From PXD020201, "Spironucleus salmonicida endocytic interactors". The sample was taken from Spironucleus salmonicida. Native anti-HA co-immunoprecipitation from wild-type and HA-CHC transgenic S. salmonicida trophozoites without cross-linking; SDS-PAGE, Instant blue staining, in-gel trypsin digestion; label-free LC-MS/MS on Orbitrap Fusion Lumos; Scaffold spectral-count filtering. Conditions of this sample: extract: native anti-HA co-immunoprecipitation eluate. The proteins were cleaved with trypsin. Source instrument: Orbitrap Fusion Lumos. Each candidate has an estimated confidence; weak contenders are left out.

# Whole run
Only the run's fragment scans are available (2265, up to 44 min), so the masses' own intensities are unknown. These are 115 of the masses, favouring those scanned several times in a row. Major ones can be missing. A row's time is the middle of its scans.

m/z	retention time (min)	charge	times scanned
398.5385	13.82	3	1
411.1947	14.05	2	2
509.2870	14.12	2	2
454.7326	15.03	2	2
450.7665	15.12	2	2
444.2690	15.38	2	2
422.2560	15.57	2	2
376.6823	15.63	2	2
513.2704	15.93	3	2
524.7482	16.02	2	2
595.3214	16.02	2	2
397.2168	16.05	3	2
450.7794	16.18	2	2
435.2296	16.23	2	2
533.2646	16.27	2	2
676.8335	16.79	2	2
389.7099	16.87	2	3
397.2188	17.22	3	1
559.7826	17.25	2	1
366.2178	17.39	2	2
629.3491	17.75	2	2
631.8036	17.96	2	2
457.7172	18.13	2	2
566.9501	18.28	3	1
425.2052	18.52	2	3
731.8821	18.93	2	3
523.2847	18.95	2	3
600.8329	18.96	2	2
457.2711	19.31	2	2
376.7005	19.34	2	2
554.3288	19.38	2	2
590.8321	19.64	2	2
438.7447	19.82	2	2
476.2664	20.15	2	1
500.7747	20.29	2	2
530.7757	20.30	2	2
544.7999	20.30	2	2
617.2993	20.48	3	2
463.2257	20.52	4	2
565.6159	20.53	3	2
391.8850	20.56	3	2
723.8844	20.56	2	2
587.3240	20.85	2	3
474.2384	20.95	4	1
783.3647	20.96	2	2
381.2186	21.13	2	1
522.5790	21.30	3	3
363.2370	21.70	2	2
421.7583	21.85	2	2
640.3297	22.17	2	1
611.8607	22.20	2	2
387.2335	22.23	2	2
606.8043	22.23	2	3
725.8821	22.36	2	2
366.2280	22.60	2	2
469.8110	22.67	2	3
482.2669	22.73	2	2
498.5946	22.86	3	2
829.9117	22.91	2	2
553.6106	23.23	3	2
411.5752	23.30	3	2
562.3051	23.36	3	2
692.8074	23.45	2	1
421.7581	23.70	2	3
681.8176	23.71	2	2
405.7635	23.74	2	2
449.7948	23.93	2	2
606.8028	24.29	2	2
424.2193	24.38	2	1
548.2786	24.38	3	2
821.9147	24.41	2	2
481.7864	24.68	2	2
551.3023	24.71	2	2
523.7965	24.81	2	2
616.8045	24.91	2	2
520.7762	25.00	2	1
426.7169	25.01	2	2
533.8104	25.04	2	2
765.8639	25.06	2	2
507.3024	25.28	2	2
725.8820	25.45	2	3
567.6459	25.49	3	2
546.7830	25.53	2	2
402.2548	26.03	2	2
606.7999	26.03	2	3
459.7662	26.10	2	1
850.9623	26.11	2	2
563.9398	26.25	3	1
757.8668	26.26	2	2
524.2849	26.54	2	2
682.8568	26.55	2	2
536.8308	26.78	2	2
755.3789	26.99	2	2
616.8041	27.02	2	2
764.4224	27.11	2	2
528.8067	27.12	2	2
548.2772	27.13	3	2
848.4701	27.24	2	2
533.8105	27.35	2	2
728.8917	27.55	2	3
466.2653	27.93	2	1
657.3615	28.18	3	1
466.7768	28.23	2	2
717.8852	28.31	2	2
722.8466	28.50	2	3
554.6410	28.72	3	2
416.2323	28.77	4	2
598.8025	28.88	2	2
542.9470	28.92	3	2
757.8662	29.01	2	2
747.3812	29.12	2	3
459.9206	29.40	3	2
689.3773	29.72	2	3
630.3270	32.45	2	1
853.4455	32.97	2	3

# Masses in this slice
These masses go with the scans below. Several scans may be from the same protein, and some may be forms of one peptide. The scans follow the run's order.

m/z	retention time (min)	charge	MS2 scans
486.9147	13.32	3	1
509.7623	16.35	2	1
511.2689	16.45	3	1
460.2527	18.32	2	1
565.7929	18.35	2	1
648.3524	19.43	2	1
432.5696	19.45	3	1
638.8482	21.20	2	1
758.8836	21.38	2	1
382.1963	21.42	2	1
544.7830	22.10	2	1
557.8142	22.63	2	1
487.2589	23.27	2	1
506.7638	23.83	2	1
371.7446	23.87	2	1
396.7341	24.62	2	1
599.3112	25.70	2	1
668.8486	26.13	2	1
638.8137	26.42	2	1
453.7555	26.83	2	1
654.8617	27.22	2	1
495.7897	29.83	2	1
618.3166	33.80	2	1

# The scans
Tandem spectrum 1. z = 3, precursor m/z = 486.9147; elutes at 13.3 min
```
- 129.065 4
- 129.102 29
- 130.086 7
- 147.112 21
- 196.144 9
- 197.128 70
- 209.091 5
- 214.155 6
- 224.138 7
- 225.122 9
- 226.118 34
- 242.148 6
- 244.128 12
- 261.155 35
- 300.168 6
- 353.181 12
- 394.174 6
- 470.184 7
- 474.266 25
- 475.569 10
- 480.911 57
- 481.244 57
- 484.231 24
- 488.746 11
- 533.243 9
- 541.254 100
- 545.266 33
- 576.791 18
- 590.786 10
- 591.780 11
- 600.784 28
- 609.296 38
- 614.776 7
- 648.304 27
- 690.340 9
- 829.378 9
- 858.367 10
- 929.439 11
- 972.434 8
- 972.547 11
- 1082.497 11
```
Annotation: 129.102 (y1-H2O), 130.086 (y1-NH3), 147.112 (y1), 214.155 (a2), 224.138 (b2-H2O), 225.122 (b2-NH3), 242.148 (b2), 244.128 (y2-NH3), 261.155 (y2), 353.181 (b3-NH3), 474.266 (y4), 480.911 (precursor-H2O³⁺), 481.244 (precursor-H2O³⁺ isotope), 484.231 (b8-H2O²⁺), 541.254 (b9-H2O²⁺), 545.266 (y9²⁺), 590.786 (b10-H2O²⁺), 600.784 (y10-NH3²⁺), 609.296 (y10²⁺), 648.304 (b11-NH3²⁺), 690.340 (y6)
Likeliest peptide: QLQNRESENVNK
Chance of being right: 99%
Close rivals: n/a

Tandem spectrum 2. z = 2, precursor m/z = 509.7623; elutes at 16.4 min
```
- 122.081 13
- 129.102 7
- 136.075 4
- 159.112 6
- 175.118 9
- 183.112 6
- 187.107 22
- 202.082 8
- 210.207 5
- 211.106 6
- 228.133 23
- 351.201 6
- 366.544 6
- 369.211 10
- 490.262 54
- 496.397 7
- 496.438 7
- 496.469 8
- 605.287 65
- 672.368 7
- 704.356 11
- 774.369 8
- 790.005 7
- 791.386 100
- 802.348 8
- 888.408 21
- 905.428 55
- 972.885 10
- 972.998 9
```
Annotation: 159.112 (internal SV-CO), 175.118 (y1), 187.107 (internal SV), 202.082 (internal NS), 211.106 (b2-NH3), 228.133 (b2), 490.262 (y4), 605.287 (y5), 704.356 (y6), 791.386 (y7), 888.408 (y8-NH3), 905.428 (y8)
Likeliest peptide: INSVDSVER
Chance of being right: 99%
Close rivals: n/a

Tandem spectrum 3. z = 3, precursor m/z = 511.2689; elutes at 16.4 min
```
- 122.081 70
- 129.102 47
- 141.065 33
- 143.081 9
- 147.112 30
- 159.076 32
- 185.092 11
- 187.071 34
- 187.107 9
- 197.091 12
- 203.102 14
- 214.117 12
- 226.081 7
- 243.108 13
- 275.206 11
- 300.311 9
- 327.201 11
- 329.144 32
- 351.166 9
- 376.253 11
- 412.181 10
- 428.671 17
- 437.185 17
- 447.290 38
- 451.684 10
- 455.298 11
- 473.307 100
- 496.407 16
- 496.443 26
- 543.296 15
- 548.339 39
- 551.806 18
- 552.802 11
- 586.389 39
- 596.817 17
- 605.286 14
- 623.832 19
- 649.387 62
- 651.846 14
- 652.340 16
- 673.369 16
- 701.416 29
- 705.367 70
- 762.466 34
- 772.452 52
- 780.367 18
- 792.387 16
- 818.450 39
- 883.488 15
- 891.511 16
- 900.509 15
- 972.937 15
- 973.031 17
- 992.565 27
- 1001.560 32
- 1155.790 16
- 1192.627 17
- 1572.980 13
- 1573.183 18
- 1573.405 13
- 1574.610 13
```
Annotation: 129.102 (y1-H2O), 147.112 (y1), 159.076 (a2), 187.071 (b2), 275.206 (y2), 327.201 (internal PTK), 376.253 (y3), 412.181 (b5-H2O), 455.298 (y4-H2O), 473.307 (y4), 543.296 (y10-NH3²⁺), 551.806 (y10²⁺), 586.389 (y5), 623.832 (y12²⁺), 673.369 (y13²⁺), 701.416 (y6), 772.452 (y7), 883.488 (y8-NH3), 900.509 (y8), 1001.560 (y9)
Likeliest peptide: ADVGSTTQADIPTKK
Chance of being right: 99%
Close rivals: n/a

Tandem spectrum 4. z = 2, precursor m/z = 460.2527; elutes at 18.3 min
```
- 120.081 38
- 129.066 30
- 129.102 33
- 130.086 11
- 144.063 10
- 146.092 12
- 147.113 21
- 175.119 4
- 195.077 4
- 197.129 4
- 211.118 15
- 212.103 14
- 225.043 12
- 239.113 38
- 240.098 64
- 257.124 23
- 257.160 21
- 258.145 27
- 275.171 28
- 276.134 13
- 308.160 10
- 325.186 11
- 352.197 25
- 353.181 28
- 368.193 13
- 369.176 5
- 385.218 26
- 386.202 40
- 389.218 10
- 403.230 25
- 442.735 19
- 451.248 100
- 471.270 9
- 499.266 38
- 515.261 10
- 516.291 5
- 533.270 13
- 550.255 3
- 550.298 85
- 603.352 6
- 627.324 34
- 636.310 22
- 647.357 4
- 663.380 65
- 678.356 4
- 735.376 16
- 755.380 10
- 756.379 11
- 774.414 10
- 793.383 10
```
Annotation: 120.081 (imm. F), 129.102 (y1-H2O), 130.086 (y1-NH3), 147.113 (y1), 239.113 (b2-H2O), 240.098 (b2-NH3), 257.124 (b2), 257.160 (y2-H2O), 258.145 (y2-NH3), 275.171 (y2), 276.134 (internal FQ), 352.197 (b3-H2O), 353.181 (b3-NH3), 385.218 (y3-H2O), 386.202 (y3-NH3), 389.218 (internal QLF), 403.230 (y3), 451.248 (precursor-H2O²⁺), 499.266 (b4-H2O), 533.270 (y4-NH3), 550.298 (y4), 627.324 (b5-H2O), 663.380 (y5), 755.380 (b6-H2O), 774.414 (y6-NH3)
Likeliest peptide: QQLFQQK
Chance of being right: 50%
Close rivals: QQIFQQK, 50%

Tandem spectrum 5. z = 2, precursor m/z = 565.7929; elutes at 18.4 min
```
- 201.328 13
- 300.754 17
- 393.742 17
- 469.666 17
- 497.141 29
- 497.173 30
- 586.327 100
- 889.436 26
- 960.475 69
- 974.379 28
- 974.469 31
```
Annotation: 586.327 (y5), 889.436 (y8), 960.475 (y9)
Likeliest peptide: GIASTDPSLNR
Chance of being right: 90%
Close rivals: n/a

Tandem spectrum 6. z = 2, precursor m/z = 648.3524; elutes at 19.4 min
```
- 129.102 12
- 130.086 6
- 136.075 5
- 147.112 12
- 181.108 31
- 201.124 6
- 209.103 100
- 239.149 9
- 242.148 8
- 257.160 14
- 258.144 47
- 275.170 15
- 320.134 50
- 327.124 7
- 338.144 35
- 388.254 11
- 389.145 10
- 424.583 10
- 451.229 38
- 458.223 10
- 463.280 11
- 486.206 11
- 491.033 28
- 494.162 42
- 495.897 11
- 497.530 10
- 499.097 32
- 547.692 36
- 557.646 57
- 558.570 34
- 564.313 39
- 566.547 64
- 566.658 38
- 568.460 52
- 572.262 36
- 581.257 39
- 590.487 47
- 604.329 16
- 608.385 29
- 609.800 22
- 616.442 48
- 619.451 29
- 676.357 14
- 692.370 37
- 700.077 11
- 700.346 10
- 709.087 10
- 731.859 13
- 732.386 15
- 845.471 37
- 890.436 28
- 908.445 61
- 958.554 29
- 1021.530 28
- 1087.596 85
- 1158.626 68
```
Annotation: 129.102 (y1-H2O), 130.086 (y1-NH3), 147.112 (y1), 181.108 (a2), 209.103 (b2), 242.148 (internal LQ), 257.160 (y2-H2O), 258.144 (y2-NH3), 275.170 (y2), 320.134 (b3-H2O), 338.144 (b3), 388.254 (y3), 451.229 (b4), 458.223 (internal LQSE), 564.313 (b5), 604.329 (y5), 692.370 (b6), 732.386 (y6), 845.471 (y7), 890.436 (b8-H2O), 908.445 (b8), 958.554 (y8), 1021.530 (b9), 1087.596 (y9), 1158.626 (y10)
Likeliest peptide: HAEILQSEIQK
Chance of being right: 99%
Close rivals: n/a

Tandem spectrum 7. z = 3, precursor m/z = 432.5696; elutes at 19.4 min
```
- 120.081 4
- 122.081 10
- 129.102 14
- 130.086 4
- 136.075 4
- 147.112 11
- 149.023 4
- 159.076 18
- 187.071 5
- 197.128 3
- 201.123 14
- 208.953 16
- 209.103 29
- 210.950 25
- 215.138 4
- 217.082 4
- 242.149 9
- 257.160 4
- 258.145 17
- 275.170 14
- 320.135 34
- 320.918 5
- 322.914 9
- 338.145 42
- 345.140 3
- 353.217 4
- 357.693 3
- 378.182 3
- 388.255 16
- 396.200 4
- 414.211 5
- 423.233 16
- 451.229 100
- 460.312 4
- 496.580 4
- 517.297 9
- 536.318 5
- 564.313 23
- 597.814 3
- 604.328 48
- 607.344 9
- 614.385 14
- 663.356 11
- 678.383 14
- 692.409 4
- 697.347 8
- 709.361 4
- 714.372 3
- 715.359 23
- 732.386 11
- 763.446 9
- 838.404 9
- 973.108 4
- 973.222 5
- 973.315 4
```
Same neutral mass as scan 6, in a different charge state and at about the same time. Recurring here: scan 6's b3, b4, b5, y1, y2, y3, y5 and y6.
Annotation: 129.102 (y1-H2O), 130.086 (y1-NH3), 147.112 (y1), 209.103 (b2), 217.082 (internal SE), 242.149 (internal LQ), 257.160 (y2-H2O), 258.145 (y2-NH3), 275.170 (y2), 320.135 (b3-H2O), 338.145 (b3), 345.140 (internal QSE), 357.693 (y6-H2O²⁺), 388.255 (y3), 423.233 (a4), 451.229 (b4), 517.297 (y4), 536.318 (a5), 564.313 (b5), 604.328 (y5), 714.372 (y6-H2O), 715.359 (y6-NH3), 732.386 (y6)
Likeliest peptide: HAEILQSEIQK
Chance of being right: 99%
Close rivals: n/a

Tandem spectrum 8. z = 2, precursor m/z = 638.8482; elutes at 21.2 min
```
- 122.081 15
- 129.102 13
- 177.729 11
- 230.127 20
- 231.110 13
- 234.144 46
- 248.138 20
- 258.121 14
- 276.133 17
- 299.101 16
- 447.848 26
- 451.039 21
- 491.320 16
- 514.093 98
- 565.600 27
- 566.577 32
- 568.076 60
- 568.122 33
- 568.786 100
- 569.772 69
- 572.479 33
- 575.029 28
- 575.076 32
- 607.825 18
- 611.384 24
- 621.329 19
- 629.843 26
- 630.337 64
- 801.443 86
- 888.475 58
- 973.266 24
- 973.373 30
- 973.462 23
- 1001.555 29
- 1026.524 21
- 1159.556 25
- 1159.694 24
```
Annotation: 129.102 (y1-H2O), 234.144 (y2), 248.138 (a2), 258.121 (b2-H2O), 276.133 (b2), 629.843 (precursor-H2O²⁺), 630.337 (precursor-NH3²⁺), 801.443 (y7), 888.475 (y8), 1001.555 (y9), 1026.524 (b9-NH3)
Likeliest peptide: QFLSPNKLDSK
Chance of being right: 90%
Close rivals: n/a

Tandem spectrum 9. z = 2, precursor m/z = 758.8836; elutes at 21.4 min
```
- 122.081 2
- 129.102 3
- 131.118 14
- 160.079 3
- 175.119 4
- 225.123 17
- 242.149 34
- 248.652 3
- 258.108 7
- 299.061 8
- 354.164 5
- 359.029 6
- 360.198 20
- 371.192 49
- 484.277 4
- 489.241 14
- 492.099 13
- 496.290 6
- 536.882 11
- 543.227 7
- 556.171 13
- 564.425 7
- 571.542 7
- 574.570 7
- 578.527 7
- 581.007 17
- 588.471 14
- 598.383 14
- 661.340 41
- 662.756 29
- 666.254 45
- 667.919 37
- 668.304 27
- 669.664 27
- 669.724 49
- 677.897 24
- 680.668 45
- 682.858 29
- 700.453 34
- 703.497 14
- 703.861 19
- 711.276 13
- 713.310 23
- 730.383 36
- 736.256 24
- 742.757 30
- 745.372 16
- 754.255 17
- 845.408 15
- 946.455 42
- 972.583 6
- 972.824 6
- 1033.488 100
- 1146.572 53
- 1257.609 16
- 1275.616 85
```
Annotation: 175.119 (y1), 225.123 (b2-NH3), 242.149 (b2), 258.108 (internal QE), 354.164 (b3-NH3), 360.198 (y3), 371.192 (b3), 484.277 (b4), 489.241 (y4), 730.383 (y6), 845.408 (y7), 946.455 (y8), 1033.488 (y9), 1146.572 (y10), 1257.609 (y11-H2O), 1275.616 (y11)
Likeliest peptide: IQELSTDQLEGQR
Chance of being right: 99%
Close rivals: n/a

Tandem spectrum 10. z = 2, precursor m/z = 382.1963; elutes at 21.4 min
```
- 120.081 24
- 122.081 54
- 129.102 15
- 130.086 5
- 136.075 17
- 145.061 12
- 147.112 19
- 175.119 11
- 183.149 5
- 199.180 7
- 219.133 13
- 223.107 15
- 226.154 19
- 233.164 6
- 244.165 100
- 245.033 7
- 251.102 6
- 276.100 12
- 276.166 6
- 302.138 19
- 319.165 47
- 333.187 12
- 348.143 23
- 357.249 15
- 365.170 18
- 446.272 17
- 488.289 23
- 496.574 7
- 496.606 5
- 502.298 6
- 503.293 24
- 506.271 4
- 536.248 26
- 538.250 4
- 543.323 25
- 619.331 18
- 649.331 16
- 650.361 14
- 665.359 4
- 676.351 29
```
Annotation: 129.102 (y1-H2O), 130.086 (y1-NH3), 145.061 (b2), 147.112 (y1), 226.154 (y2-H2O), 244.165 (y2), 276.100 (b3), 357.249 (y3), 488.289 (y4), 619.331 (y5), 676.351 (y6)
Likeliest peptide: SGMMLPK
Chance of being right: 99%
Close rivals: n/a

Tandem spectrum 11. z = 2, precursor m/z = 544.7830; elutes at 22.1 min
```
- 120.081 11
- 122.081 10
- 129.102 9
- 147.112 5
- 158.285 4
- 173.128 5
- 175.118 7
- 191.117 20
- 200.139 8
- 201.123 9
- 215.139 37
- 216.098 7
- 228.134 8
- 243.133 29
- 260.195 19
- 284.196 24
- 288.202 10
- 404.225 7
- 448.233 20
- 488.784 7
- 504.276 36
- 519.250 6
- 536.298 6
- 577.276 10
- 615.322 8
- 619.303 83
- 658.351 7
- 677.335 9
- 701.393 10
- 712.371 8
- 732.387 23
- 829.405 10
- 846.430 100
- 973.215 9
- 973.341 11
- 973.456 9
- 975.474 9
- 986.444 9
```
Annotation: 175.118 (y1), 200.139 (internal NI-CO), 215.139 (a2), 228.134 (internal NI), 243.133 (b2), 288.202 (y2), 504.276 (y4), 619.303 (y5), 732.387 (y6), 829.405 (y7-NH3), 846.430 (y7), 975.474 (y8)
Likeliest peptide: LENIDSELR
Chance of being right: 99%
Close rivals: n/a

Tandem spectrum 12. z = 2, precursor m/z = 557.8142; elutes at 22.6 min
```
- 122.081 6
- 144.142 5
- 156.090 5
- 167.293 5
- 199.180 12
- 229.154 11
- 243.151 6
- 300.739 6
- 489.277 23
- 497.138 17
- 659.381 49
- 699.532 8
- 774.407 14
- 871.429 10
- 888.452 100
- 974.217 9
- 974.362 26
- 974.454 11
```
Annotation: 199.180 (a2), 489.277 (y4), 659.381 (y6), 774.407 (y7), 871.429 (y8-NH3), 888.452 (y8)
Likeliest peptide: IINDGLSINR
Chance of being right: 90%
Close rivals: n/a

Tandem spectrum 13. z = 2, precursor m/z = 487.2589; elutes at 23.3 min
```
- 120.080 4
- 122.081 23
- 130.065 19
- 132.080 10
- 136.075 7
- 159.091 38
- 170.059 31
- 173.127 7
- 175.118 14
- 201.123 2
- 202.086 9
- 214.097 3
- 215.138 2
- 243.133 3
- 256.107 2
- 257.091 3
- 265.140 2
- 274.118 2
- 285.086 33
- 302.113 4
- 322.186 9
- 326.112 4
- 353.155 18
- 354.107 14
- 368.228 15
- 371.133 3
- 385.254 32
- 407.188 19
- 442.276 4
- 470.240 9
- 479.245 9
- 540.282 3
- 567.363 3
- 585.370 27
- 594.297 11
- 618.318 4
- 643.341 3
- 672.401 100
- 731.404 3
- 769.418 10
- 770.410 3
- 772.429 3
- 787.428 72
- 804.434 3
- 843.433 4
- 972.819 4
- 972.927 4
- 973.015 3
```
Annotation: 159.091 (imm. W), 173.127 (internal VT-CO), 175.118 (y1), 201.123 (internal VT), 274.118 (a2), 302.113 (b2), 368.228 (y3-NH3), 371.133 (b3-H2O), 385.254 (y3), 567.363 (y5-H2O), 585.370 (y5), 672.401 (y6), 769.418 (y7-H2O), 787.428 (y7)
Likeliest peptide: WDSVTPIR
Chance of being right: 99%
Close rivals: n/a

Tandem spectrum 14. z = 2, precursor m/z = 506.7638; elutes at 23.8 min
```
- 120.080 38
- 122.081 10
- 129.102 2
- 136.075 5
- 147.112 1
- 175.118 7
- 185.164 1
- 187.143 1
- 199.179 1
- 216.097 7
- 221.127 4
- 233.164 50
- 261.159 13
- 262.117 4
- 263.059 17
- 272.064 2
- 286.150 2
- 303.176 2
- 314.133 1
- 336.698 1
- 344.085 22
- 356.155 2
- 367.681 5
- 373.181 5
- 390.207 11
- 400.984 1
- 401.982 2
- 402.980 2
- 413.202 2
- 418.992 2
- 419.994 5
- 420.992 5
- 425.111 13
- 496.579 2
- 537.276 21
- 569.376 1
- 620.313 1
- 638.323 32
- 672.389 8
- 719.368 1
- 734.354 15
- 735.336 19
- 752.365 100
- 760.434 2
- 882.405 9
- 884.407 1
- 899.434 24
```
Annotation: 120.080 (imm. F), 175.118 (y1), 216.097 (internal NT), 233.164 (a2), 261.159 (b2), 262.117 (internal FN), 286.150 (y2-NH3), 303.176 (y2), 367.681 (y6-H2O²⁺), 373.181 (y3-NH3), 390.207 (y3), 537.276 (y4), 620.313 (y5-H2O), 638.323 (y5), 734.354 (y6-H2O), 735.336 (y6-NH3), 752.365 (y6), 882.405 (y7-NH3), 899.434 (y7)
Likeliest peptide: LFNTFSQR
Chance of being right: 99%
Close rivals: n/a

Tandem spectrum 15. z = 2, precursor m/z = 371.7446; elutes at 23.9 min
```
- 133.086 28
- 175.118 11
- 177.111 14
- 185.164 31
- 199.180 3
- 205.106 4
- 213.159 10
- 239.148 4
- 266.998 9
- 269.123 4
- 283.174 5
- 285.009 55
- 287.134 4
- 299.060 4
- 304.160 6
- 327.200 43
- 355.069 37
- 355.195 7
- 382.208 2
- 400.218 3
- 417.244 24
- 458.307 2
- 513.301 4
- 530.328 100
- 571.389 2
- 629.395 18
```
Annotation: no assignments
Likeliest peptide: unidentified

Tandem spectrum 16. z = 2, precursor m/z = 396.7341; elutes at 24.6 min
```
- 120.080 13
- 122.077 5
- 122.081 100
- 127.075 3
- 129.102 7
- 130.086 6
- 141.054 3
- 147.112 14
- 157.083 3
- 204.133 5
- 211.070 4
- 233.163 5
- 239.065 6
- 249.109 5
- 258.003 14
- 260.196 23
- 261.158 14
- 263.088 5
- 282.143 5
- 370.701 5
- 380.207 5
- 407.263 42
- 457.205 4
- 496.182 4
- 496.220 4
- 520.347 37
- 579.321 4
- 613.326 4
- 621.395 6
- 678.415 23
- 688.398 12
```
Annotation: 120.080 (imm. F), 129.102 (y1-H2O), 130.086 (y1-NH3), 147.112 (y1), 233.163 (internal LF-CO), 260.196 (y2), 261.158 (internal LF), 407.263 (y3), 520.347 (y4), 621.395 (y5), 678.415 (y6)
Likeliest peptide: NGTLFLK
Chance of being right: 99%
Close rivals: n/a

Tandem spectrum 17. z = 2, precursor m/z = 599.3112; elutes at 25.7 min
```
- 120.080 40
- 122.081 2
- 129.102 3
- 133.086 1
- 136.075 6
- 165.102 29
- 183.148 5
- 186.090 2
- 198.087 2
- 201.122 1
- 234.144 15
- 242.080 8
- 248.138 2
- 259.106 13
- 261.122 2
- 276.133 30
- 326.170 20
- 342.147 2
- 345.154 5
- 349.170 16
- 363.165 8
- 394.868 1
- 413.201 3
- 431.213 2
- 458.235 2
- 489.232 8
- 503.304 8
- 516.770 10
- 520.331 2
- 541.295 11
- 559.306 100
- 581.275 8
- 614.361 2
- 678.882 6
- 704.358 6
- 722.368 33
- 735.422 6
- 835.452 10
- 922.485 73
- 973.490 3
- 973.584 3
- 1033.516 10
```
Annotation: 120.080 (imm. F), 129.102 (y1-H2O), 136.075 (imm. Y), 201.122 (internal SL), 234.144 (y2), 248.138 (a2), 259.106 (b2-NH3), 261.122 (internal YP), 276.133 (b2), 326.170 (internal PID), 345.154 (b3-H2O), 349.170 (y3), 363.165 (b3), 413.201 (internal PIDS), 458.235 (b4-H2O), 489.232 (internal YPID), 516.770 (y9-H2O²⁺), 541.295 (y5-H2O), 559.306 (y5), 704.358 (y6-H2O), 722.368 (y6), 835.452 (y7), 922.485 (y8)
Likeliest peptide: FQSLYPIDSK
Chance of being right: 99%
Close rivals: n/a

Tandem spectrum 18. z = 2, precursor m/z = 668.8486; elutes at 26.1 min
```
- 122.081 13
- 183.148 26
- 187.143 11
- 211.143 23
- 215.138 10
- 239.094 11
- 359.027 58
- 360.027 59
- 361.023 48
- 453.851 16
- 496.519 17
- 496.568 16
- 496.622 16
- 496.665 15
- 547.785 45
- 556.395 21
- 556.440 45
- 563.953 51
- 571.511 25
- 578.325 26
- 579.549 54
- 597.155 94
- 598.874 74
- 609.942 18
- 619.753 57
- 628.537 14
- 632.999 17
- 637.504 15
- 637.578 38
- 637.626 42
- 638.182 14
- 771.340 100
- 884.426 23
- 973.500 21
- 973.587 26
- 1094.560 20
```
Annotation: 215.138 (a2), 547.785 (y10²⁺), 771.340 (y7), 884.426 (y8), 1094.560 (y10)
Likeliest peptide: ELPILPMHDSGK
Chance of being right: 90%
Close rivals: n/a

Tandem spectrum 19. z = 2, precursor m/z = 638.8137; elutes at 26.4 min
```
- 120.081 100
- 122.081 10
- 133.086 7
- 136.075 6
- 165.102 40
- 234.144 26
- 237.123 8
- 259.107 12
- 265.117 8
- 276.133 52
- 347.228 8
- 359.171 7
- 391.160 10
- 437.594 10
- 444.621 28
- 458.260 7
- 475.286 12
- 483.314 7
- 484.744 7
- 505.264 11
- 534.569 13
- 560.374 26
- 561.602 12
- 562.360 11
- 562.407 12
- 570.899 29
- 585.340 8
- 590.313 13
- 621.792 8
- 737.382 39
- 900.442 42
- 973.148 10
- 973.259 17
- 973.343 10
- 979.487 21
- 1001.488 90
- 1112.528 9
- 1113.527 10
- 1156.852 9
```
Annotation: 120.081 (imm. F), 136.075 (imm. Y), 234.144 (y2), 237.123 (internal TY-CO), 259.107 (b2-NH3), 265.117 (internal TY), 276.133 (b2), 347.228 (y3), 359.171 (b3-H2O), 391.160 (internal FDQ), 458.260 (y4-NH3), 475.286 (y4), 590.313 (y5), 737.382 (y6), 900.442 (y7), 1001.488 (y8), 1112.528 (y9-NH3), 1113.527 (y9-NH3 isotope)
Likeliest peptide: FQTYFDQISK
Chance of being right: 99%
Close rivals: n/a

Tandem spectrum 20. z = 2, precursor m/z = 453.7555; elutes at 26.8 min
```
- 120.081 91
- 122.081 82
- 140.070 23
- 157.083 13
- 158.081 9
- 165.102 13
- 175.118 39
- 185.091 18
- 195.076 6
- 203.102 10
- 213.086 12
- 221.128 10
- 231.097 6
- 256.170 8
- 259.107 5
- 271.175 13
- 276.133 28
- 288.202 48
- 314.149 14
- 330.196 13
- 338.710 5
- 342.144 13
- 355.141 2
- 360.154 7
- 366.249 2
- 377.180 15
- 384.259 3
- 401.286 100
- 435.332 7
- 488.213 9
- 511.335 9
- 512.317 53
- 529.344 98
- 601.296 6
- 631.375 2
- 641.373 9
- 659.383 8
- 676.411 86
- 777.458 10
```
Annotation: 120.081 (imm. F), 175.118 (y1), 203.102 (a2), 213.086 (b2-H2O), 231.097 (b2), 271.175 (y2-NH3), 276.133 (internal FQ), 288.202 (y2), 330.196 (y5-NH3²⁺), 338.710 (y5²⁺), 360.154 (b3-H2O), 377.180 (internal TFQ), 384.259 (y3-NH3), 401.286 (y3), 488.213 (b4-H2O), 511.335 (y4-H2O), 512.317 (y4-NH3), 529.344 (y4), 601.296 (b5-H2O), 659.383 (y5-NH3), 676.411 (y5), 777.458 (y6)
Likeliest peptide: ETFQLLR
Chance of being right: 99%
Close rivals: n/a

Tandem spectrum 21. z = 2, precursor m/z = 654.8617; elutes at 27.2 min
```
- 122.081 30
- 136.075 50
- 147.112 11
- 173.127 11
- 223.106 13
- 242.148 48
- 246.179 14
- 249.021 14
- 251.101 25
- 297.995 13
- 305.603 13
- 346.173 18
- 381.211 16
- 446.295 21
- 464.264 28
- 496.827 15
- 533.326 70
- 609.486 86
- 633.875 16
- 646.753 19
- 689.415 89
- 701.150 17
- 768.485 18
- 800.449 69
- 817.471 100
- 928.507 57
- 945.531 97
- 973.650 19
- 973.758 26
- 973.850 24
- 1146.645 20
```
Annotation: 136.075 (imm. Y), 147.112 (y1), 223.106 (a2), 242.148 (internal IQ), 246.179 (y2), 251.101 (b2), 346.173 (b3-H2O), 446.295 (y4), 464.264 (y9-H2O²⁺), 533.326 (y5), 689.415 (y7), 800.449 (y8-NH3), 817.471 (y8), 928.507 (y9-NH3), 945.531 (y9)
Likeliest peptide: YSIQQGVSSLVK
Chance of being right: 99%
Close rivals: n/a

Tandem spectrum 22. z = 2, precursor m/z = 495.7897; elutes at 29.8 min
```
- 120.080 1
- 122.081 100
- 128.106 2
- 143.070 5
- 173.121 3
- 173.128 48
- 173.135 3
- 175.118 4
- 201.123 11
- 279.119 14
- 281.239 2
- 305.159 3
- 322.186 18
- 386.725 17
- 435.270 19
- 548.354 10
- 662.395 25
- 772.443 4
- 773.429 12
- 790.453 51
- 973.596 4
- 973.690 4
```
Annotation: 120.080 (imm. F), 173.128 (a2), 175.118 (y1), 201.123 (b2), 305.159 (y2-NH3), 322.186 (y2), 435.270 (y3), 548.354 (y4), 662.395 (y5), 773.429 (y6-NH3), 790.453 (y6)
Likeliest peptide: SIQNLIFR
Chance of being right: 99%
Close rivals: n/a

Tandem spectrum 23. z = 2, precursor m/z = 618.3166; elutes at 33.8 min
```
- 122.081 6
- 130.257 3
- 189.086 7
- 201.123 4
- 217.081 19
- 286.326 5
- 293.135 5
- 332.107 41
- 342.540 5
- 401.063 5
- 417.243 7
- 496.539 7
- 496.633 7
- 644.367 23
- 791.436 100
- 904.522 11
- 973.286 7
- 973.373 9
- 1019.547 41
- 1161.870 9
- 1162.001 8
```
Annotation: 189.086 (a2), 217.081 (b2), 332.107 (b3), 417.243 (y3), 644.367 (y5), 791.436 (y6), 904.522 (y7), 1019.547 (y8)
Likeliest peptide: SEDIFNLLER
Chance of being right: 99%
Close rivals: n/a

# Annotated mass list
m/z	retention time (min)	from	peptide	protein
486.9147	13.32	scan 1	QLQNRESENVNK	Dynein regulatory complex subunit 7 C-terminal domain-containing protein (V6LNV6)
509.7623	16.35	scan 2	INSVDSVER	Dynein regulatory complex subunit 7 C-terminal domain-containing protein (V6LNV6)
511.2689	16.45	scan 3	ADVGSTTQADIPTKK	Uncharacterized protein (A0A9P8RW77)
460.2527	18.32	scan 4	QQLFQQK (I or L uncertain)	Uncharacterized protein (A0A9P8RW77)
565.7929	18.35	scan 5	GIASTDPSLNR	Dynein regulatory complex subunit 7 C-terminal domain-containing protein (V6LNV6)
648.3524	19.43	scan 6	HAEILQSEIQK	Uncharacterized protein (A0A9P8RW77)
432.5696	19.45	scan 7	HAEILQSEIQK	Uncharacterized protein (A0A9P8RW77)
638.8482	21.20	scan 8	QFLSPNKLDSK	Uncharacterized protein (A0A9P8RW77)
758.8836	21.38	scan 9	IQELSTDQLEGQR	Dynein regulatory complex subunit 7 C-terminal domain-containing protein (V6LNV6)
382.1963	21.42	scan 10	SGMMLPK	Dynein regulatory complex subunit 7 C-terminal domain-containing protein (V6LNV6)
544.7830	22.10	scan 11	LENIDSELR	Dynein regulatory complex subunit 7 C-terminal domain-containing protein (V6LNV6)
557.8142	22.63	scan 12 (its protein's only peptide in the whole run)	IINDGLSINR	Uncharacterized protein (V6LRE3) (rests on one peptide)
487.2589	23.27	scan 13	WDSVTPIR	Dynein regulatory complex subunit 7 C-terminal domain-containing protein (V6LNV6)
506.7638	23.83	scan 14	LFNTFSQR	Dynein regulatory complex subunit 7 C-terminal domain-containing protein (V6LNV6)
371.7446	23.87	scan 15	unknown	-
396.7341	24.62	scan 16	NGTLFLK	Uncharacterized protein (A0A9P8RW77)
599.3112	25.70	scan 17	FQSLYPIDSK	Dynein regulatory complex subunit 7 C-terminal domain-containing protein (V6LNV6)
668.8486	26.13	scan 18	ELPILPMHDSGK	Dynein regulatory complex subunit 7 C-terminal domain-containing protein (V6LNV6)
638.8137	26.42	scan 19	FQTYFDQISK	Uncharacterized protein (A0A9P8RW77)
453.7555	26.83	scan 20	ETFQLLR	Uncharacterized protein (A0A9P8RW77)
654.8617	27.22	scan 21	YSIQQGVSSLVK	Dynein regulatory complex subunit 7 C-terminal domain-containing protein (V6LNV6)
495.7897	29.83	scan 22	SIQNLIFR	Dynein regulatory complex subunit 7 C-terminal domain-containing protein (V6LNV6)
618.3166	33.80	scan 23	SEDIFNLLER	Uncharacterized protein (A0A9P8RW77)

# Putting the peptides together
- Scans 1, 2, 5, 9, 10, 11, 13, 14, 17, 18, 21 and 22: 12 peptides of Dynein regulatory complex subunit 7 C-terminal domain-containing protein (SS50377_14676, V6LNV6). These scans cover residues 227-234, 398-410, 611-618, 673-680, 800-809, 1019-1030, 1124-1150, 1183-1194, 1270-1281 and 1347-1355 of its 1540 residues.
- Scans 3, 4, 6, 7, 8, 16, 19, 20 and 23: 8 peptides of Uncharacterized protein (SS50377_27716, A0A9P8RW77). These scans cover residues 1142-1151, 1194-1200, 1231-1245, 1479-1489, 1746-1752, 1795-1811 and 1845-1855 of its 1888 residues.